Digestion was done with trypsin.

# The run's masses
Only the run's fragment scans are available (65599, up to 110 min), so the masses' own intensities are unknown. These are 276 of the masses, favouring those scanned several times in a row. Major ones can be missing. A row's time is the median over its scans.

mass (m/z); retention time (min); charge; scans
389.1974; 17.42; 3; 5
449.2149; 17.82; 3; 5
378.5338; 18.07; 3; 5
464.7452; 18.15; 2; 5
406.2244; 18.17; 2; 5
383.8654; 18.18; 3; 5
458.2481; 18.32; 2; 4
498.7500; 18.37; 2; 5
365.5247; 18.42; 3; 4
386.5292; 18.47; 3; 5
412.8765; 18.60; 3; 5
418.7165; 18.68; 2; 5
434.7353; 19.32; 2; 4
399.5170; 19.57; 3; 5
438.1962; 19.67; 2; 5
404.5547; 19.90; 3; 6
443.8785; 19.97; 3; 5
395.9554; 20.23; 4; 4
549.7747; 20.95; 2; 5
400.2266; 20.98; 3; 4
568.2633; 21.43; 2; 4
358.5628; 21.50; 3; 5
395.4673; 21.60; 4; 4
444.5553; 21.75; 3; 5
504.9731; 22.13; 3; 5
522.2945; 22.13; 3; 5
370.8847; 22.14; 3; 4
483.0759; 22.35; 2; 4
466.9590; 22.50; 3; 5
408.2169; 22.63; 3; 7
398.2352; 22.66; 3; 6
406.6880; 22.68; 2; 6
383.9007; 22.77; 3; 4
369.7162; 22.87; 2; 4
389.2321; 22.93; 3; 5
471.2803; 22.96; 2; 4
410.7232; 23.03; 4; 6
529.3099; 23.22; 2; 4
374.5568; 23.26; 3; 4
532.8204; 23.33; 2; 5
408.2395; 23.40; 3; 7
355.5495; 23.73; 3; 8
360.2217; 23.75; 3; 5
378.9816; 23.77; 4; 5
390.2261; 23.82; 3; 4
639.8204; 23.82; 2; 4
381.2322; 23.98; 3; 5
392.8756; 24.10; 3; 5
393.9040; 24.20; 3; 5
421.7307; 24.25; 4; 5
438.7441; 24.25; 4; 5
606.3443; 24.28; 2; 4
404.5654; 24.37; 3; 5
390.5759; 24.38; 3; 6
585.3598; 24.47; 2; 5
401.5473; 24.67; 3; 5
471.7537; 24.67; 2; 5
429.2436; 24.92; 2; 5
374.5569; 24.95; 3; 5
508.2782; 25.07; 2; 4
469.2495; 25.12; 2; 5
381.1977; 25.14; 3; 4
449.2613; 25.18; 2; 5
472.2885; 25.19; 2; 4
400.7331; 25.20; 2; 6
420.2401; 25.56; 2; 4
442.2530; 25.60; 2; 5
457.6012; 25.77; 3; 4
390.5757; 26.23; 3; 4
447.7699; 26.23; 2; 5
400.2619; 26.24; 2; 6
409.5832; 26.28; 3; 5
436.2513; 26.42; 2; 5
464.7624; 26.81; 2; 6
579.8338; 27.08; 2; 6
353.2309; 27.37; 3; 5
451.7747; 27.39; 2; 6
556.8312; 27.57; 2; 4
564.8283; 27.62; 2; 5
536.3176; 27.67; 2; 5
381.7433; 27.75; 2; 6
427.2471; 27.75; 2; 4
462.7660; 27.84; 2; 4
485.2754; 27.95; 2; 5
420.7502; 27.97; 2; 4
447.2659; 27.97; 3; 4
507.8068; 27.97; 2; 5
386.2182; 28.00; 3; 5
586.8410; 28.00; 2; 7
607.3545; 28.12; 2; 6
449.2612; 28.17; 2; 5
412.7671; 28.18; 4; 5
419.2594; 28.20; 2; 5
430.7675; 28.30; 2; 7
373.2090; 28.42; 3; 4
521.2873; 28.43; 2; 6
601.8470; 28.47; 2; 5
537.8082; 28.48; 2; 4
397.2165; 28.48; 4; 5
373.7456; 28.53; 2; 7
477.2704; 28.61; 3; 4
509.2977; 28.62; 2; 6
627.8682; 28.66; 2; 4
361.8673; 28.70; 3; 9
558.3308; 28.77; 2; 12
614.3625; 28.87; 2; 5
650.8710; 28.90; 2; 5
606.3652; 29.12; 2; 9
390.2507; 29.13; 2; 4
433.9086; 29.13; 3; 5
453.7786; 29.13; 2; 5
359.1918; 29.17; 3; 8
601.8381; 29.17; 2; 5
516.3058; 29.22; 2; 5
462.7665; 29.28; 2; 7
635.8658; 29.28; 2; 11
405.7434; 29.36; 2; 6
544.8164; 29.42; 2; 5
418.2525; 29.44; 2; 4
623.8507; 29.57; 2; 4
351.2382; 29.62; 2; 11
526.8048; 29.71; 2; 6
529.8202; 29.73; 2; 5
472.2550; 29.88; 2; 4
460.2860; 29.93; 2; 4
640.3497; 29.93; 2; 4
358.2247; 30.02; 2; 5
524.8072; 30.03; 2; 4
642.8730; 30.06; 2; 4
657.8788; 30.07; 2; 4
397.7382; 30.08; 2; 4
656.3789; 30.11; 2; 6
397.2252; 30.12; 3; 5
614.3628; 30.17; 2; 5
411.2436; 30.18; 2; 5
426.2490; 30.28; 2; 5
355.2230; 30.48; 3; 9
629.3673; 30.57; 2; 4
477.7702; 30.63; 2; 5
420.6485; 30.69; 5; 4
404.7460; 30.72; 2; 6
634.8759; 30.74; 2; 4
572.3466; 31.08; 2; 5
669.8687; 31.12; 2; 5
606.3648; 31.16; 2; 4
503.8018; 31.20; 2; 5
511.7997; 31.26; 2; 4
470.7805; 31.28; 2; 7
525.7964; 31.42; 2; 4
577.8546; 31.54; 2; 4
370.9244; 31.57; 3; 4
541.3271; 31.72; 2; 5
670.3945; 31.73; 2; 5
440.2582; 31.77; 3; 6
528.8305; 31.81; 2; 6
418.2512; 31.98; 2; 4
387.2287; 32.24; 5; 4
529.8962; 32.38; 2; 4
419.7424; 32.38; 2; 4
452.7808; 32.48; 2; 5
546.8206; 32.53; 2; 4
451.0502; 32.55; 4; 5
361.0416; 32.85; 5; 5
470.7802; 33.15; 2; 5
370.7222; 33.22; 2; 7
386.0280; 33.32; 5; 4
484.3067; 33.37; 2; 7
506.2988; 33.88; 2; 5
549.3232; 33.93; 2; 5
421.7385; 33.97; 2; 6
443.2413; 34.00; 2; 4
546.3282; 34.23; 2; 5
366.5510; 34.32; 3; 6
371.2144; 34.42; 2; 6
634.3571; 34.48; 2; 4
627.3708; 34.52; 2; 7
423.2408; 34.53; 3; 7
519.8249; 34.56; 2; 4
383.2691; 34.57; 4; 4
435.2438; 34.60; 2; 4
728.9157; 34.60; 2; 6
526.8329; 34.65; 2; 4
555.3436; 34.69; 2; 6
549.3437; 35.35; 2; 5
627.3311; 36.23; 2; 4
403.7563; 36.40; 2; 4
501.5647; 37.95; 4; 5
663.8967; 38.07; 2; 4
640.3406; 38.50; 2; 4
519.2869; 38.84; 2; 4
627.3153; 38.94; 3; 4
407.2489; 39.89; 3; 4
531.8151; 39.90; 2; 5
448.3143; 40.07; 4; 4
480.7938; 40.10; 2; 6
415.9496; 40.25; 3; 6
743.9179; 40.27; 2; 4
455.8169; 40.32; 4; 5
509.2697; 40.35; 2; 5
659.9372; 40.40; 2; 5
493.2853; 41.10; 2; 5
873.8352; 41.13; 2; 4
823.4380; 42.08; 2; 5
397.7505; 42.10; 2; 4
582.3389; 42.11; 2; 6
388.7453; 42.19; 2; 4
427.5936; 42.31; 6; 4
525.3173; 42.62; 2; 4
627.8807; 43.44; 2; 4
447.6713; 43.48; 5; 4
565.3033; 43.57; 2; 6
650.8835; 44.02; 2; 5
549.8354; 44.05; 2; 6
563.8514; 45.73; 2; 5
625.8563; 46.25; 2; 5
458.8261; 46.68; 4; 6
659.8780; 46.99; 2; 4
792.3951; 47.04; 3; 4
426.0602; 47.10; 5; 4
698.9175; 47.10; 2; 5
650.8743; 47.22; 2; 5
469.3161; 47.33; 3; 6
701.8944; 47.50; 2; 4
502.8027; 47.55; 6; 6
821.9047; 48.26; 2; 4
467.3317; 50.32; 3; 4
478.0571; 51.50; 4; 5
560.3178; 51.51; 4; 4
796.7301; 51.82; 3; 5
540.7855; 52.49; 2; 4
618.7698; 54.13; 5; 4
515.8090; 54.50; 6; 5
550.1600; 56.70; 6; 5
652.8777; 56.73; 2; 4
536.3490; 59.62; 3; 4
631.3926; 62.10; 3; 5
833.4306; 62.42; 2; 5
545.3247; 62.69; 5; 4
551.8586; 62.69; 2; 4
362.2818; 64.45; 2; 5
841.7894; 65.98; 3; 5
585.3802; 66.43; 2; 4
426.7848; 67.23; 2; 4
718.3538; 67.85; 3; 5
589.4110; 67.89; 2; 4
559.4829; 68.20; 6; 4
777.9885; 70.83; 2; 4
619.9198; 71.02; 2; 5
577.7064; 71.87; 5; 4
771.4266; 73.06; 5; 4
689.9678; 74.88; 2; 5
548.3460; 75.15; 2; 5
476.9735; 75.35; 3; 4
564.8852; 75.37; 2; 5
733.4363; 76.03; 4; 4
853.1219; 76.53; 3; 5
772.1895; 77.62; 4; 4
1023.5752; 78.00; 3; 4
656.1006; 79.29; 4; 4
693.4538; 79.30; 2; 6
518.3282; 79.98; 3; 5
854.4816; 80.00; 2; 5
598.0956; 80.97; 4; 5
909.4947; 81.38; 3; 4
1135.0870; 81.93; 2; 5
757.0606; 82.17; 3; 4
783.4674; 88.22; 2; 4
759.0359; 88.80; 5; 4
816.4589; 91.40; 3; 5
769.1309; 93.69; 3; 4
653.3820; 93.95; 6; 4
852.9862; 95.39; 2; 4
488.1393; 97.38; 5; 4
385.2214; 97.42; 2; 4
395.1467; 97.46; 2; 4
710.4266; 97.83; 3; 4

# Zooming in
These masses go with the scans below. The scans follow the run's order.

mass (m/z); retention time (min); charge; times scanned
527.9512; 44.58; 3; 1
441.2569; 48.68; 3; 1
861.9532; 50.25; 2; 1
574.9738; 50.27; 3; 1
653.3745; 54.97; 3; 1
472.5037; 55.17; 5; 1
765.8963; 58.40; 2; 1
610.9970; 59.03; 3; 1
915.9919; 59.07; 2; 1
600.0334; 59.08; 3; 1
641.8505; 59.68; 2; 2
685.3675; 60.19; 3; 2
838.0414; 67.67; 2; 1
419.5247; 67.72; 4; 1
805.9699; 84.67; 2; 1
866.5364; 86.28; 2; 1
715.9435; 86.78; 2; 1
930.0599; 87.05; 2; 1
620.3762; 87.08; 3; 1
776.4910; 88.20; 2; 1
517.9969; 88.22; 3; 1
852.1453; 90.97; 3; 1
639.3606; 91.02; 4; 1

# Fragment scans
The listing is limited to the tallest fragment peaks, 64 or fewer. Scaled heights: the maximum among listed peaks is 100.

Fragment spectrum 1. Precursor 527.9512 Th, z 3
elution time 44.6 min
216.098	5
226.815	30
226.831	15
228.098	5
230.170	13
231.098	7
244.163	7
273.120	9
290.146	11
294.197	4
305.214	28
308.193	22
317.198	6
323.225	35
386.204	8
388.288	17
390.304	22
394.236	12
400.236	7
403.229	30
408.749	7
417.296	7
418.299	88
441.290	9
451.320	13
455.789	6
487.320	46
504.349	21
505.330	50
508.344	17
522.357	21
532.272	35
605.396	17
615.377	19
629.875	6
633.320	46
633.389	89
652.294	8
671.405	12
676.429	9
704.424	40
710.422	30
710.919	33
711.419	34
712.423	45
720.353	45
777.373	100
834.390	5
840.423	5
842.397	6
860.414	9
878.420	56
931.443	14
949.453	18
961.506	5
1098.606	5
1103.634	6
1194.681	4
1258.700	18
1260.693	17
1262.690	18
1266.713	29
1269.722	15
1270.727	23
Annotated peaks:
- 290.146: y2
- 403.229: y3
- 532.272: y4
- 633.320: y5
- 720.353: y6
- 777.373: y7
- 878.420: y8
- 949.453: y9
- 418.299: b1
- 505.330: b2
- 633.389: b3
- 704.424: b4
- 273.120: y2-NH3
- 386.204: y3-NH3
- 860.414: y8-H2O
- 931.443: y9-H2O
- 487.320: b2-H2O
- 615.377: b3-H2O
- 390.304: a1
- 605.396: a3
- 676.429: a4
- 216.098: internal SQ
- 231.098: internal TE
- 305.214: whole tag
Leading candidate: [TMTpro]-ISQATGSTEIDR (confident, 99%)

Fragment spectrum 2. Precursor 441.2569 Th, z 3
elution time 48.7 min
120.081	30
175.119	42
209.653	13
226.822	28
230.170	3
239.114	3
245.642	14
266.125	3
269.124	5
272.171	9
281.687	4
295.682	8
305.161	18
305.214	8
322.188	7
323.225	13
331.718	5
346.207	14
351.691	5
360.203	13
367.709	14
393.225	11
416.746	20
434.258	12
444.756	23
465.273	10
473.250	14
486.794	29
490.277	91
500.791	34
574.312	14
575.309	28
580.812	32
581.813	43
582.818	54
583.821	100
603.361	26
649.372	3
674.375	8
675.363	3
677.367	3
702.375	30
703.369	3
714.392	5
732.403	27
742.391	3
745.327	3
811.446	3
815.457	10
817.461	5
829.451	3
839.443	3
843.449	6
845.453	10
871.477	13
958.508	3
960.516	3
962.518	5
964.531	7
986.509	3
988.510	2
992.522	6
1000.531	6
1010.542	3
Annotated peaks:
- 175.119: y1
- 322.188: y2
- 393.225: y3
- 490.277: y4
- 245.642: y4++
- 603.361: y5
- 732.403: y6
- 444.756: y7++
- 434.258: b1
- 295.682: b2++
- 360.203: b3++
- 416.746: b4++
- 465.273: b5++
- 500.791: b6++
- 305.161: y2-NH3
- 473.250: y4-NH3
- 714.392: y6-H2O
- 871.477: y7-NH3
- 702.375: b3-NH3
- 351.691: b3-NH3++
- 815.457: b4-NH3
- 120.081: imm F
- 305.214: whole tag
Leading candidate: [TMTpro]-ERELPAFR (confident, 99%)

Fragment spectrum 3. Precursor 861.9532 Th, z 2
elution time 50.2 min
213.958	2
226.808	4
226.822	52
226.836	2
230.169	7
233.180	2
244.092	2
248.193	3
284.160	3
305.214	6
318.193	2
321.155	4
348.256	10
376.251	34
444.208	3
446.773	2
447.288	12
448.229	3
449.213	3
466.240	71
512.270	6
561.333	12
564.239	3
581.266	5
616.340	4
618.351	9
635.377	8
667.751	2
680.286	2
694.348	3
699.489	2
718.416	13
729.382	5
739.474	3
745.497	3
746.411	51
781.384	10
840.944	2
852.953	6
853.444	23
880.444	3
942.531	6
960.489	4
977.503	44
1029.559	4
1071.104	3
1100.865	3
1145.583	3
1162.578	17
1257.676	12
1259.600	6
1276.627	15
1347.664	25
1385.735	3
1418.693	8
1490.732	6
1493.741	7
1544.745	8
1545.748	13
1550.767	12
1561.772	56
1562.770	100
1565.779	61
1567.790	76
Annotated peaks:
- 466.240: y3
- 581.266: y4
- 694.348: y5
- 781.384: y6
- 880.444: y7
- 977.503: y8
- 1162.578: y10
- 1276.627: y11
- 1347.664: y12
- 376.251: b1
- 447.288: b2
- 561.333: b3
- 618.351: b4
- 746.411: b5
- 942.531: b7
- 1029.559: b8
- 1257.676: b10
- 1385.735: b11
- 321.155: y2-NH3
- 448.229: y3-H2O
- 449.213: y3-NH3
- 564.239: y4-NH3
- 1259.600: y11-NH3
- 729.382: b5-NH3
- 348.256: a1
- 718.416: a5
- 852.953: p-H2O++
- 853.444: p-NH3++
- 244.092: internal DQ
- 284.160: internal PVS
- 444.208: internal SLDQ
- 512.270: internal PVSLD
- 305.214: whole tag
Leading candidate: [TMTpro]-AANGQPVSLDQYR (fairly confident, 90%)

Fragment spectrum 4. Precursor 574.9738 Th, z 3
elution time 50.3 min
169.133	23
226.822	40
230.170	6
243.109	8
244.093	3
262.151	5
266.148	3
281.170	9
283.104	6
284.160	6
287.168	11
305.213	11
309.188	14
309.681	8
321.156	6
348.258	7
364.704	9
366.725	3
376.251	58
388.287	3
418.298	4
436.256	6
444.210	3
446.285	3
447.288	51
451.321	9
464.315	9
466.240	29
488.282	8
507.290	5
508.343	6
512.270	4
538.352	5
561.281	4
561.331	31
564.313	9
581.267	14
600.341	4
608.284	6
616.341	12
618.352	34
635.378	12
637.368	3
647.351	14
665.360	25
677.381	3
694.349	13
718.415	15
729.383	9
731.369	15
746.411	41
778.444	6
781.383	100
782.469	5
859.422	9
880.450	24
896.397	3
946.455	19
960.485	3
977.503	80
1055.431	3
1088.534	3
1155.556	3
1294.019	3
Same neutral mass as scan 3, in a different charge state and at about the same time. Shared peaks include scan 3's b4, b5, y3, y4, y5, y6, y7 and y8.
Annotated peaks:
- 466.240: y3
- 581.267: y4
- 694.349: y5
- 781.383: y6
- 880.450: y7
- 977.503: y8
- 376.251: b1
- 447.288: b2
- 561.331: b3
- 618.352: b4
- 746.411: b5
- 321.156: y2-NH3
- 960.485: y8-NH3
- 1088.534: y9-NH3
- 600.341: b4-H2O
- 729.383: b5-NH3
- 348.258: a1
- 718.415: a5
- 243.109: internal ANG
- 244.093: internal DQ
- 266.148: internal PVS-H2O
- 284.160: internal PVS
- 444.210: internal SLDQ
- 512.270: internal PVSLD
- 305.213: whole tag
Leading candidate: [TMTpro]-AANGQPVSLDQYR (confident, 99%)

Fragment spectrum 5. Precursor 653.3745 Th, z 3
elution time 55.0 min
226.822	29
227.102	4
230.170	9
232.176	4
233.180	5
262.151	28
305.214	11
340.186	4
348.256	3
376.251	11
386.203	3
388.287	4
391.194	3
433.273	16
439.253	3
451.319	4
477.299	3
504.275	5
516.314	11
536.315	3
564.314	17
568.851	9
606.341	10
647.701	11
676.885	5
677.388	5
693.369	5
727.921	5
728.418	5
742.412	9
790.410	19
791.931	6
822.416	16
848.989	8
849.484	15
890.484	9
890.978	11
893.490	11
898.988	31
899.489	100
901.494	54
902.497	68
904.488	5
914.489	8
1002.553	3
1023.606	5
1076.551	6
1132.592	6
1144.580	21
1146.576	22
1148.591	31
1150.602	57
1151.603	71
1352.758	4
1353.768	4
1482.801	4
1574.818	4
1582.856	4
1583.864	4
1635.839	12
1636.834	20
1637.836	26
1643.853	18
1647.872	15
Annotated peaks:
- 262.151: y2
- 391.194: y3
- 504.275: y4
- 1023.606: y6
- 568.851: y7++
- 1352.758: y9
- 676.885: y9++
- 1582.856: y11
- 791.931: y11++
- 376.251: b1
- 477.299: b2
- 606.341: b3
- 693.369: b4
- 822.416: b5
- 727.921: b8++
- 848.989: b10++
- 348.256: a1
- 647.701: p-NH3+++
- 305.214: whole tag
- 677.388: y9++ M+1
- 728.418: b8++ M+1
- 849.484: b10++ M+1
- 1353.768: y9 M+1
- 1583.864: y11 M+1
Leading candidate: [TMTpro]-ATESEISK[TMTpro]LESR (fairly confident, 90%)

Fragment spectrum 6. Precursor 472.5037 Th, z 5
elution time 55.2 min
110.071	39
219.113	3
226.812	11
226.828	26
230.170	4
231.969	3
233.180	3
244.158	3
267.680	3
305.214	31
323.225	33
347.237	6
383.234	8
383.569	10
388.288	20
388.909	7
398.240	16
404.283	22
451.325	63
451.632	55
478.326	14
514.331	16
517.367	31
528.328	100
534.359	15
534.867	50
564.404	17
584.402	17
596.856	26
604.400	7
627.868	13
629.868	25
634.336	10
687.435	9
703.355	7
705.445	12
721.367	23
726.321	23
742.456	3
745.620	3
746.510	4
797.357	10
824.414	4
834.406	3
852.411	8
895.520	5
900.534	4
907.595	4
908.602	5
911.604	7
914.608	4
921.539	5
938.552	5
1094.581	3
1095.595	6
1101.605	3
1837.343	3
Annotated peaks: none
Leading candidate: no peptide assigned

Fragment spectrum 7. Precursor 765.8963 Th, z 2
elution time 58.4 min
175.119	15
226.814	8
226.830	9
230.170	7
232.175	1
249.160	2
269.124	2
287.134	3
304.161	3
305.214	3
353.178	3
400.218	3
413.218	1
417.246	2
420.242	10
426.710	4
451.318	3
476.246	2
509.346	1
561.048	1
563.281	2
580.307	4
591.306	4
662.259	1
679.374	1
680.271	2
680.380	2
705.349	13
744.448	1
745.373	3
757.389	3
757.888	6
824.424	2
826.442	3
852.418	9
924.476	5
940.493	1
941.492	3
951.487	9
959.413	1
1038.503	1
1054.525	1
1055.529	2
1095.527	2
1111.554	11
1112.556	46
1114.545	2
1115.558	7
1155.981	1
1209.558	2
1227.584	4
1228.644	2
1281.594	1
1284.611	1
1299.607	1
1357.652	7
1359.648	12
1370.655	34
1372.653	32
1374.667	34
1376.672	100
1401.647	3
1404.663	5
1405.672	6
Annotated peaks:
- 175.119: y1
- 304.161: y2
- 417.246: y3
- 580.307: y4
- 679.374: y5
- 826.442: y6
- 940.493: y7
- 1054.525: y8
- 1111.554: y9
- 420.242: b1
- 591.306: b3
- 705.349: b4
- 852.418: b5
- 951.487: b6
- 1114.545: b7
- 287.134: y2-NH3
- 400.218: y3-NH3
- 563.281: y4-NH3
- 824.424: a5
- 757.389: p-NH3++
- 305.214: whole tag
Leading candidate: [TMTpro]-DGNNFVYIER (confident, 99%)

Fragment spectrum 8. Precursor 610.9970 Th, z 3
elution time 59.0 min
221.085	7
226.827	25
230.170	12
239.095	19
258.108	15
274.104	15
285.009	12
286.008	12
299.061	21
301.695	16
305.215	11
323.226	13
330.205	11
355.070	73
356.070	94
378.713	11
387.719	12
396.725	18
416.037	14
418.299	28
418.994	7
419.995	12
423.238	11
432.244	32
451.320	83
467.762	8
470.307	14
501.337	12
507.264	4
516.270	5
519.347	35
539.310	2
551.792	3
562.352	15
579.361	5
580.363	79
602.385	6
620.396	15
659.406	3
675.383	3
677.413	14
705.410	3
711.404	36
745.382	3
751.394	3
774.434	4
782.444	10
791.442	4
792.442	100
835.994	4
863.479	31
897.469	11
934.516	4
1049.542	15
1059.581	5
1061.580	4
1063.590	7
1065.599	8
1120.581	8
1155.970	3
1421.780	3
Annotated peaks:
- 451.320: y1
- 580.363: y2
- 711.404: y3
- 782.444: y4
- 897.469: y5
- 418.299: b1
- 519.347: b2
- 620.396: b3
- 677.413: b4
- 792.442: b5
- 863.479: b6
- 934.516: b7
- 1049.542: b8
- 1120.581: b9
- 562.352: y2-H2O
- 501.337: b2-H2O
- 602.385: b3-H2O
- 659.406: b4-H2O
- 774.434: b5-H2O
- 258.108: internal DAA
- 274.104: internal TGD
- 305.215: whole tag
Leading candidate: [TMTpro]-LTTGDAADAMEK[TMTpro] (confident, 99%)

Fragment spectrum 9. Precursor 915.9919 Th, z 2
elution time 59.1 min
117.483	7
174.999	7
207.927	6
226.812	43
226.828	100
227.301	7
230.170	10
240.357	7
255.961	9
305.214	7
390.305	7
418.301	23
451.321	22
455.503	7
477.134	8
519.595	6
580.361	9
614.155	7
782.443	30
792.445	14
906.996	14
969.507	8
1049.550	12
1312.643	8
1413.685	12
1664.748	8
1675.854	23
Same neutral mass as scan 8, at another charge and at about the same time. Shared peaks include that scan's b1, b5, b8, y1, y2 and y4.
Annotated peaks:
- 451.321: y1
- 580.361: y2
- 782.443: y4
- 1312.643: y10
- 1413.685: y11
- 418.301: b1
- 792.445: b5
- 1049.550: b8
- 390.305: a1
- 906.996: p-H2O++
- 305.214: whole tag
Leading candidate: [TMTpro]-LTTGDAADAMEK[TMTpro] (confident, 99%)

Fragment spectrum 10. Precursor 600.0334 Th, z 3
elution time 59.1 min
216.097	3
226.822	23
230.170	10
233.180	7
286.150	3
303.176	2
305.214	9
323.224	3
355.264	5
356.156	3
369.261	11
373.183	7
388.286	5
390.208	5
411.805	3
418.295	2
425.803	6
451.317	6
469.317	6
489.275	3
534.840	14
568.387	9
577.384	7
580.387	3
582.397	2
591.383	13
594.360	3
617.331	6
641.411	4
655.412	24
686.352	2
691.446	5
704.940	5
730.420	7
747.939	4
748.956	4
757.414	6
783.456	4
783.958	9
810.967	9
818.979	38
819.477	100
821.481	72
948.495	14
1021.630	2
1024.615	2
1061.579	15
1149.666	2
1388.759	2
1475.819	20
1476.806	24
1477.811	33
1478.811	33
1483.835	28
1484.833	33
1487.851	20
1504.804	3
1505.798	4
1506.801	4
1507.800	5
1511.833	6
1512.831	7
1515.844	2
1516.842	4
Annotated peaks:
- 303.176: y2
- 390.208: y3
- 489.275: y4
- 617.331: y5
- 730.420: y6
- 948.495: y8
- 1061.579: y9
- 369.261: b1++
- 425.803: b2++
- 469.317: b3++
- 534.840: b4++
- 591.383: b5++
- 655.412: b6++
- 704.940: b7++
- 286.150: y2-NH3
- 373.183: y3-NH3
- 594.360: p-NH3+++
- 305.214: whole tag
Leading candidate: [TMTpro]-K[TMTpro]ISMLQVSQR (confident, 99%)

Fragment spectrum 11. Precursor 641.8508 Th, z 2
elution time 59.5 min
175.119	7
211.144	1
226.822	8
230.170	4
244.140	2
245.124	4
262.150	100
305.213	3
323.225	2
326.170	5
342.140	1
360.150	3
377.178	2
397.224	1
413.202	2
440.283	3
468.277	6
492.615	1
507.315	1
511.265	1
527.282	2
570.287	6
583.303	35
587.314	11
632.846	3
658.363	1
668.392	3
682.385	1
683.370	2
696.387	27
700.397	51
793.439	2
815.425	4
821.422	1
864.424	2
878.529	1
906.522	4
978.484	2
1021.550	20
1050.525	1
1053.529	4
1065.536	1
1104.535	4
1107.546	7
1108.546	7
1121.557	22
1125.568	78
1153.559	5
Annotated peaks:
- 175.119: y1
- 262.150: y2
- 377.178: y3
- 587.314: y5
- 700.397: y6
- 815.425: y7
- 468.277: b1
- 583.303: b2
- 696.387: b3
- 793.439: b4
- 906.522: b5
- 1021.550: b6
- 244.140: y2-H2O
- 245.124: y2-NH3
- 360.150: y3-NH3
- 570.287: y5-NH3
- 682.385: y6-H2O
- 683.370: y6-NH3
- 440.283: a1
- 668.392: a3
- 878.529: a5
- 632.846: p-H2O++
- 211.144: internal LP
- 326.170: internal DLP
- 413.202: internal PIDS
- 305.213: whole tag
Leading candidate: [TMTpro]-YDLPIDSR (confident, 99%)

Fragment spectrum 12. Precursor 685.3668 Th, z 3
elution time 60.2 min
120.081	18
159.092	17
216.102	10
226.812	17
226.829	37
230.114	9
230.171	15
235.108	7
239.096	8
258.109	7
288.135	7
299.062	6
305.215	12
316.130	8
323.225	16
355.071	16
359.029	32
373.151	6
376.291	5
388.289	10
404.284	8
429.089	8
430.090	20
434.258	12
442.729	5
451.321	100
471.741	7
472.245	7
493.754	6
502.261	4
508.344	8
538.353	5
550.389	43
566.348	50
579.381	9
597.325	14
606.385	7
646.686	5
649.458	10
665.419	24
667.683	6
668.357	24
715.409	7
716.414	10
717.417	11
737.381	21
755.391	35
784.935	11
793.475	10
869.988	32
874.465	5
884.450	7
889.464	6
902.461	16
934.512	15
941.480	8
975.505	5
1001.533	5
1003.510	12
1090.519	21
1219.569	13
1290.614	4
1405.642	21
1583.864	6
Annotated peaks: none
Leading candidate: no peptide assigned
Seems to contain ions of: [TMTpro]-EYASFTQEQVDK[TMTpro], charge 3, m/z 685.03; its peaks: y1 451.321, y2 566.348, b2 597.325, y3 665.419, b3 668.357, b4 755.391, y4 793.475, b5 902.461, b6 1003.510

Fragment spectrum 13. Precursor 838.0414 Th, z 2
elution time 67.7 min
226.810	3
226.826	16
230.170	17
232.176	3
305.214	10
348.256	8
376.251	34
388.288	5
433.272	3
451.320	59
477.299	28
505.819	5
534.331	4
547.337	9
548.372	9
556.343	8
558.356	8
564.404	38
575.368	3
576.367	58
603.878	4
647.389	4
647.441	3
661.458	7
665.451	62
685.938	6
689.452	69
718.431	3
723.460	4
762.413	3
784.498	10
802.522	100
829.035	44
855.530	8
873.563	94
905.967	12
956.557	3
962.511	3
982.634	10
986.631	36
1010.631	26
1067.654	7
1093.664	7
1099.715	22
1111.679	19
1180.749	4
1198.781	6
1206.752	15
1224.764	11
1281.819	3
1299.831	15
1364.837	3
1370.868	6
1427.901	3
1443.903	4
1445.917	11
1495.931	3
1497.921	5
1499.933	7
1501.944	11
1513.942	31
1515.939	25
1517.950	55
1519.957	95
Annotated peaks:
- 451.320: y1
- 564.404: y2
- 665.451: y3
- 986.631: y6
- 1099.715: y7
- 1198.781: y8
- 1299.831: y9
- 376.251: b1
- 477.299: b2
- 576.367: b3
- 689.452: b4
- 1010.631: b7
- 505.819: b7++
- 1111.679: b8
- 556.343: b8++
- 1224.764: b9
- 647.441: y3-H2O
- 784.498: y4-H2O
- 855.530: y5-H2O
- 1281.819: y9-H2O
- 558.356: b3-H2O
- 1093.664: b8-H2O
- 547.337: b8-H2O++
- 1206.752: b9-H2O
- 603.878: b9-H2O++
- 348.256: a1
- 548.372: a3
- 661.458: a4
- 982.634: a7
- 829.035: p-H2O++
- 305.214: whole tag
Leading candidate: [TMTpro]-ATVILAHTIK[TMTpro] (confident, 99%)

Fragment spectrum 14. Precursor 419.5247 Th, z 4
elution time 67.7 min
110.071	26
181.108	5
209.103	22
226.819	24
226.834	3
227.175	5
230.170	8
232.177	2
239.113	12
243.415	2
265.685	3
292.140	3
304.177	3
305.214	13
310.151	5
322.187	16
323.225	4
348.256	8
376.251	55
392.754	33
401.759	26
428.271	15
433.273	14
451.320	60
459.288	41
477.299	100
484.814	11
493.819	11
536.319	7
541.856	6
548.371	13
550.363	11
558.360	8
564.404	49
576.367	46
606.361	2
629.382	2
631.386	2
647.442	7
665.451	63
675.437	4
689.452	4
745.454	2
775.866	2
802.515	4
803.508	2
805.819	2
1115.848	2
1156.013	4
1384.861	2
The same neutral mass as scan 13, at another charge and at about the same time. The peaks in common include that scan's b1, b2, b3, b4, y1, y2 and y3.
Annotated peaks:
- 451.320: y1
- 564.404: y2
- 665.451: y3
- 802.515: y4
- 401.759: y4++
- 493.819: y6++
- 550.363: y7++
- 376.251: b1
- 477.299: b2
- 576.367: b3
- 689.452: b4
- 647.442: y3-H2O
- 392.754: y4-H2O++
- 428.271: y5-H2O++
- 484.814: y6-H2O++
- 459.288: b2-H2O
- 558.360: b3-H2O
- 348.256: a1
- 548.371: a3
- 181.108: internal AH-CO
- 209.103: internal AH
- 227.175: internal IL
- 239.113: internal HT
- 292.140: internal AHT-H2O
- 310.151: internal AHT
- 322.187: internal LAH
- 110.071: imm H
- 305.214: whole tag
Leading candidate: [TMTpro]-ATVILAHTIK[TMTpro] (confident, 99%)

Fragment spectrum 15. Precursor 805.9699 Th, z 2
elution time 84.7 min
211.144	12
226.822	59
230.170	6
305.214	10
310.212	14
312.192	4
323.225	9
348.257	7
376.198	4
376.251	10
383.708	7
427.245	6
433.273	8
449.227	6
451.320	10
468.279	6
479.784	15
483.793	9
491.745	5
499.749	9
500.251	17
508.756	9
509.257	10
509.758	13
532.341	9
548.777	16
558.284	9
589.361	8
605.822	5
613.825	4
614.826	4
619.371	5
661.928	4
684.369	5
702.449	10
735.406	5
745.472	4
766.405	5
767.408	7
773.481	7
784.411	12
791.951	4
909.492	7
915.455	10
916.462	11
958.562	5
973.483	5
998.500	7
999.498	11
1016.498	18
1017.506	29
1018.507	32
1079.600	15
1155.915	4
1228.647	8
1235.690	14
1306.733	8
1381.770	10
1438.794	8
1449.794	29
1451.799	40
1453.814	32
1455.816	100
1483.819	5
Annotated peaks:
- 909.492: y8
- 1079.600: y10
- 1235.690: y12
- 376.251: b1
- 433.273: b2
- 532.341: b3
- 589.361: b4
- 702.449: b5
- 773.481: b6
- 958.562: b8
- 376.198: y3-NH3
- 348.257: a1
- 305.214: whole tag
Leading candidate: [TMTpro]-AGVGIAQGFLFAR (fairly confident, 90%)

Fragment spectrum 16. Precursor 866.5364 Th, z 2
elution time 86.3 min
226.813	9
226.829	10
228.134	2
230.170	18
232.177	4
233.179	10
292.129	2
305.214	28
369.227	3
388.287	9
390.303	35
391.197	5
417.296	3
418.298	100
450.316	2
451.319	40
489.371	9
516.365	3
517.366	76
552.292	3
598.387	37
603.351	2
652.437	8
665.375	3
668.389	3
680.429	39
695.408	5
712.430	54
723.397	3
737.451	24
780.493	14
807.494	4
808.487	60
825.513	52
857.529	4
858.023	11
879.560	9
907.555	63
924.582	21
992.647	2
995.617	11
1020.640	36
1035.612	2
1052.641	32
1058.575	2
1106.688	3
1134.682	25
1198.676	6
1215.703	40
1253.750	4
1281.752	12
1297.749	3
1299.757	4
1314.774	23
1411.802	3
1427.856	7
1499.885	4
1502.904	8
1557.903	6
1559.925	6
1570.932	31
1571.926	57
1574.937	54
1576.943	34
Annotated peaks:
- 451.319: y1
- 598.387: y2
- 712.430: y3
- 825.513: y4
- 924.582: y5
- 995.617: y6
- 1052.641: y7
- 1215.703: y8
- 1314.774: y9
- 418.298: b1
- 517.366: b2
- 680.429: b3
- 737.451: b4
- 808.487: b5
- 907.555: b6
- 1020.640: b7
- 1134.682: b8
- 1281.752: b9
- 695.408: y3-NH3
- 1035.612: y7-NH3
- 1198.676: y8-NH3
- 1297.749: y9-NH3
- 390.303: a1
- 489.371: a2
- 652.437: a3
- 780.493: a5
- 879.560: a6
- 992.647: a7
- 1106.688: a8
- 1253.750: a9
- 857.529: p-H2O++
- 858.023: p-NH3++
- 228.134: internal LN
- 292.129: internal YGA
- 391.197: internal VYGA
- 305.214: whole tag
Leading candidate: [TMTpro]-LVYGAVLNFK[TMTpro] (confident, 99%)

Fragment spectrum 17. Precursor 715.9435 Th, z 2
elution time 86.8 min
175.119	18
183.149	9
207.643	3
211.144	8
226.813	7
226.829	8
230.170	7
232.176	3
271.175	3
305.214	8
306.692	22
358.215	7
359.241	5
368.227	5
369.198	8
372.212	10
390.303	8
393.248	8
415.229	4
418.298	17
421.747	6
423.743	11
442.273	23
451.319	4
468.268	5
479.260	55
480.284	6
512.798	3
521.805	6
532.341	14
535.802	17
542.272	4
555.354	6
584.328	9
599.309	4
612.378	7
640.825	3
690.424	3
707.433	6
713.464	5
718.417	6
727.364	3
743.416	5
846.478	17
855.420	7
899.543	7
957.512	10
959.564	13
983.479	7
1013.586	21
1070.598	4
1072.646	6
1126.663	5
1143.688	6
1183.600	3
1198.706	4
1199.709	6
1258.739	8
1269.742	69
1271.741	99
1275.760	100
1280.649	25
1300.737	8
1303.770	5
Annotated peaks:
- 175.119: y1
- 359.241: y3
- 713.464: y6
- 899.543: y7
- 1013.586: y8
- 418.298: b1
- 532.341: b2
- 718.417: b3
- 846.478: b4
- 959.564: b5
- 1072.646: b6
- 1143.688: b7
- 271.175: y2-NH3
- 1126.663: b7-NH3
- 390.303: a1
- 690.424: a3
- 707.433: p-NH3++
- 305.214: whole tag
Leading candidate: [TMTpro]-INWQLLAIR (confident, 99%)
Probable second peptide in the scan: [TMTpro]-HIGMVDLPLLSVPSLQQQMVGHR, charge 4, m/z 715.65; its peaks: y3 369.198, y4 468.268, b2 555.354, y5 599.309, b3 612.378, y6 727.364, b4 743.416, y7 855.420, b6 957.512, y8 983.479, b7 1070.598, y10 1183.600, y11 1280.649

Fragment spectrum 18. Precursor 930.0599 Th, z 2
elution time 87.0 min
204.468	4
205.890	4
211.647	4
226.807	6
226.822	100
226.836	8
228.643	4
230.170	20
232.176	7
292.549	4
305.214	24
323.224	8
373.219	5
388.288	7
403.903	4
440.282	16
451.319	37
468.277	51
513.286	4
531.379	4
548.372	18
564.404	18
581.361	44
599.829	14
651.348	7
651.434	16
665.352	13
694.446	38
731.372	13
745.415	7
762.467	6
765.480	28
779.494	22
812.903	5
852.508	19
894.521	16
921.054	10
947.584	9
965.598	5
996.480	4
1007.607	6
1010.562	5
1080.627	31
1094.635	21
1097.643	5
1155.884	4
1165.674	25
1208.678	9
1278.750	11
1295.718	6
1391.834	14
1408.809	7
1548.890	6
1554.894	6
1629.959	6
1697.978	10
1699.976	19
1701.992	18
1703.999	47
Annotated peaks:
- 451.319: y1
- 564.404: y2
- 651.434: y3
- 779.494: y4
- 894.521: y5
- 1007.607: y6
- 1094.635: y7
- 1165.674: y8
- 1278.750: y9
- 1391.834: y10
- 468.277: b1
- 581.361: b2
- 694.446: b3
- 765.480: b4
- 852.508: b5
- 965.598: b6
- 1080.627: b7
- 1208.678: b8
- 1295.718: b9
- 1408.809: b10
- 762.467: y4-NH3
- 947.584: b6-H2O
- 440.282: a1
- 921.054: p-H2O++
- 305.214: whole tag
Leading candidate: [TMTpro]-YLLASLDQSLK[TMTpro] (leaning, 75%); else [TMTpro]-YLIASLDQSLK[TMTpro] (doubtful, 25%)
Mass alone cannot separate the I and L versions.

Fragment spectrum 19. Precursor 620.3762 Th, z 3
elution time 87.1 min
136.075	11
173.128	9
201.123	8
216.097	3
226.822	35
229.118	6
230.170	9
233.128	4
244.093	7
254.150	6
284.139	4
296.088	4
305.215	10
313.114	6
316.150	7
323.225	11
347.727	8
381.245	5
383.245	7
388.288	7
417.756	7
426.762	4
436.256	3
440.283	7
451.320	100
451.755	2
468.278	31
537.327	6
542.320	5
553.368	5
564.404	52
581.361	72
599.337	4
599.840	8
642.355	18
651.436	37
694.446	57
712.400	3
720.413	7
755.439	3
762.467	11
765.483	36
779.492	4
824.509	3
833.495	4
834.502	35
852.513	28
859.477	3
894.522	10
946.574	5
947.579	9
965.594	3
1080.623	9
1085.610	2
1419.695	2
Annotated peaks:
- 451.320: y1
- 564.404: y2
- 651.436: y3
- 779.492: y4
- 894.522: y5
- 468.278: b1
- 581.361: b2
- 694.446: b3
- 765.483: b4
- 852.513: b5
- 965.594: b6
- 1080.623: b7
- 762.467: y4-NH3
- 381.245: y4-H2O++
- 834.502: b5-H2O
- 947.579: b6-H2O
- 440.283: a1
- 553.368: a2
- 173.128: internal SL-CO
- 201.123: internal SL
- 216.097: internal QS
- 229.118: internal LD
- 244.093: internal DQ
- 316.150: internal SLD
- 136.075: imm Y
- 305.215: whole tag
Leading candidate: [TMTpro]-YLLASLDQSLK[TMTpro] (leaning, 75%); else [TMTpro]-YLIASLDQSLK[TMTpro] (doubtful, 25%)
Mass alone cannot separate the I and L versions.

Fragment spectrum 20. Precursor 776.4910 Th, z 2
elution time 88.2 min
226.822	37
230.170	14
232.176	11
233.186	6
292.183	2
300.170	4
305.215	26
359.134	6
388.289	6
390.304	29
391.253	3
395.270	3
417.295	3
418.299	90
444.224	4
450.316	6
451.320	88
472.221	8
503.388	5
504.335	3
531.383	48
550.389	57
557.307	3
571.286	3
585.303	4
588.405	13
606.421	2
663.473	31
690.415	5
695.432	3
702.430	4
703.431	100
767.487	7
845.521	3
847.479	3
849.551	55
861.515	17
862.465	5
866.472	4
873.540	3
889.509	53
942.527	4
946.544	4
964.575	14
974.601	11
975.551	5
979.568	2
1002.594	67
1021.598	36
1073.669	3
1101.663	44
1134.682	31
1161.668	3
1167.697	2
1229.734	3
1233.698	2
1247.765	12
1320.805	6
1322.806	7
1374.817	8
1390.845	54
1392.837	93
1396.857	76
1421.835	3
Annotated peaks:
- 451.320: y1
- 550.389: y2
- 663.473: y3
- 849.551: y4
- 964.575: y5
- 1021.598: y6
- 1134.682: y7
- 418.299: b1
- 531.383: b2
- 588.405: b3
- 703.431: b4
- 889.509: b5
- 1002.594: b6
- 1101.663: b7
- 390.304: a1
- 503.388: a2
- 861.515: a5
- 974.601: a6
- 1073.669: a7
- 767.487: p-H2O++
- 300.170: internal WL
- 359.134: internal GDW
- 472.221: internal IGDW
- 305.215: whole tag
Leading candidate: [TMTpro]-LIGDWLVK[TMTpro] (confident, 99%)

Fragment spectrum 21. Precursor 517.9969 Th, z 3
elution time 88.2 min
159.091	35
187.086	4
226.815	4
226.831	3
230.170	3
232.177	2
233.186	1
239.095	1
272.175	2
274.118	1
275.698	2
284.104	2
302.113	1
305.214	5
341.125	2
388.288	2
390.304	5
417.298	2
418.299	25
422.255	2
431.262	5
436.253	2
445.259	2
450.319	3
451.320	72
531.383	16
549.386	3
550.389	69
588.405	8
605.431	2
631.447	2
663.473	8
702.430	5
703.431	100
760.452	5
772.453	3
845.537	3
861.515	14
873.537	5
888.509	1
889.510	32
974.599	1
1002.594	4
The same neutral mass as scan 20, at another charge and at about the same time. Shared peaks include scan 20's b2, b3, b4, b5, b6, y1, y2 and y3.
Annotated peaks:
- 451.320: y1
- 550.389: y2
- 275.698: y2++
- 663.473: y3
- 418.299: b1
- 531.383: b2
- 588.405: b3
- 703.431: b4
- 889.510: b5
- 1002.594: b6
- 390.304: a1
- 861.515: a5
- 974.599: a6
- 274.118: internal DW-CO
- 302.113: internal DW
- 159.091: imm W
- 305.214: whole tag
Leading candidate: [TMTpro]-LIGDWLVK[TMTpro] (confident, 99%)

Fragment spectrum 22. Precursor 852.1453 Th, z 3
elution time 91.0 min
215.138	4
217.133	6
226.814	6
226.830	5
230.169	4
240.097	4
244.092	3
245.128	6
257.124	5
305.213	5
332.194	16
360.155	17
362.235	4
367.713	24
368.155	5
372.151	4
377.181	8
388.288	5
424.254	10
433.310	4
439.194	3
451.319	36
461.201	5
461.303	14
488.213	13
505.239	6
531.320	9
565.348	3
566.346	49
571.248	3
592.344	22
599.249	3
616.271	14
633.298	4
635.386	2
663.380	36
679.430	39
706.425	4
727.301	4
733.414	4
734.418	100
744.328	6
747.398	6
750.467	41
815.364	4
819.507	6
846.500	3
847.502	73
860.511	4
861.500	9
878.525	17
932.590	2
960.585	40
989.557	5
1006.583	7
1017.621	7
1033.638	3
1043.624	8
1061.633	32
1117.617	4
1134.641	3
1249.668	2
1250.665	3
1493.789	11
Annotated peaks:
- 451.319: y1
- 566.346: y2
- 679.430: y3
- 750.467: y4
- 878.525: y5
- 1006.583: y6
- 1134.641: y7
- 1249.668: y8
- 1493.789: y10
- 747.398: y10++
- 362.235: b1
- 461.303: b2
- 592.344: b3
- 663.380: b4
- 734.418: b5
- 847.502: b6
- 960.585: b7
- 1061.633: b8
- 860.511: y5-H2O
- 861.500: y5-NH3
- 989.557: y6-NH3
- 1117.617: y7-NH3
- 1043.624: b8-H2O
- 433.310: a2
- 635.386: a4
- 706.425: a5
- 819.507: a6
- 932.590: a7
- 1033.638: a8
- 215.138: internal LT
- 217.133: internal PF-CO
- 244.092: internal DQ
- 245.128: internal PF
- 257.124: internal QQ
- 360.155: internal PFD
- 372.151: internal DQQ
- 461.201: internal TPFD
- 488.213: internal PFDQ
- 616.271: internal PFDQQ
- 744.328: internal PFDQQQ
- 305.213: whole tag
- 1250.665: y8 M+1
Leading candidate: [TMTpro]-GVMAALLTPFDQQQALDK[TMTpro] (confident, 99%)

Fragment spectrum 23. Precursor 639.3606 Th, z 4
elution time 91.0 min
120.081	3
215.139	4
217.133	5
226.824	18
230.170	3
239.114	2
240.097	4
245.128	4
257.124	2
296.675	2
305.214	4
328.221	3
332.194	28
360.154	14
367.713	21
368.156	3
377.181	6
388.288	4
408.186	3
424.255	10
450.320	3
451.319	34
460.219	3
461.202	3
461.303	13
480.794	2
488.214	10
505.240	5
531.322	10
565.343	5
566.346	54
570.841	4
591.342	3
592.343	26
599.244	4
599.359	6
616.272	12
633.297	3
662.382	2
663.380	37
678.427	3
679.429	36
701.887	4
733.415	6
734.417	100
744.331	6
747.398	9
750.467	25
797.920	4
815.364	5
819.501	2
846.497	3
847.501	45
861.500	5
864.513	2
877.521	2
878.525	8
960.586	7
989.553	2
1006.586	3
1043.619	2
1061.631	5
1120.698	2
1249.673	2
The same neutral mass as scan 22, in a different charge state and at about the same time. The peaks in common include scan 22's y1, y2, y3, y4, y5, y6, y8 and y10++.
Annotated peaks:
- 451.319: y1
- 566.346: y2
- 679.429: y3
- 750.467: y4
- 878.525: y5
- 1006.586: y6
- 1249.673: y8
- 747.398: y10++
- 797.920: y11++
- 461.303: b2
- 592.343: b3
- 663.380: b4
- 734.417: b5
- 847.501: b6
- 960.586: b7
- 1061.631: b8
- 861.500: y5-NH3
- 989.553: y6-NH3
- 1043.619: b8-H2O
- 819.501: a6
- 215.139: internal LT
- 217.133: internal PF-CO
- 245.128: internal PF
- 257.124: internal QQ
- 328.221: internal LLT
- 360.154: internal PFD
- 461.202: internal TPFD
- 488.214: internal PFDQ
- 616.272: internal PFDQQ
- 744.331: internal PFDQQQ
- 120.081: imm F
- 305.214: whole tag
Leading candidate: [TMTpro]-GVMAALLTPFDQQQALDK[TMTpro] (confident, 99%)

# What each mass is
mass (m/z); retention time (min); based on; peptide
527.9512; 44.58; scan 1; [TMTpro]-ISQATGSTEIDR
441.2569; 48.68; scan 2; [TMTpro]-ERELPAFR
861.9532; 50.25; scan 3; [TMTpro]-AANGQPVSLDQYR
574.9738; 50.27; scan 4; [TMTpro]-AANGQPVSLDQYR
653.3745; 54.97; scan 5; [TMTpro]-ATESEISK[TMTpro]LESR
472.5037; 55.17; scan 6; not assigned
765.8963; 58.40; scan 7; [TMTpro]-DGNNFVYIER
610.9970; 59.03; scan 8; [TMTpro]-LTTGDAADAMEK[TMTpro]
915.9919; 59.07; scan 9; [TMTpro]-LTTGDAADAMEK[TMTpro]
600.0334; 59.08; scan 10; [TMTpro]-K[TMTpro]ISMLQVSQR
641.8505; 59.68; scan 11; [TMTpro]-YDLPIDSR
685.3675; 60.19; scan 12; not assigned
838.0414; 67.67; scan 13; [TMTpro]-ATVILAHTIK[TMTpro]
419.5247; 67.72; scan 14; [TMTpro]-ATVILAHTIK[TMTpro]
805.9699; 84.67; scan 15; [TMTpro]-AGVGIAQGFLFAR
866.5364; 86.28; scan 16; [TMTpro]-LVYGAVLNFK[TMTpro]
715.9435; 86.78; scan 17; [TMTpro]-INWQLLAIR
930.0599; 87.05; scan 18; [TMTpro]-YLLASLDQSLK[TMTpro] (I or L uncertain)
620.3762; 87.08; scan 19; [TMTpro]-YLLASLDQSLK[TMTpro] (I or L uncertain)
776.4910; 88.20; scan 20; [TMTpro]-LIGDWLVK[TMTpro]
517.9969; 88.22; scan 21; [TMTpro]-LIGDWLVK[TMTpro]
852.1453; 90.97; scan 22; [TMTpro]-GVMAALLTPFDQQQALDK[TMTpro]
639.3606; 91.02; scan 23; [TMTpro]-GVMAALLTPFDQQQALDK[TMTpro]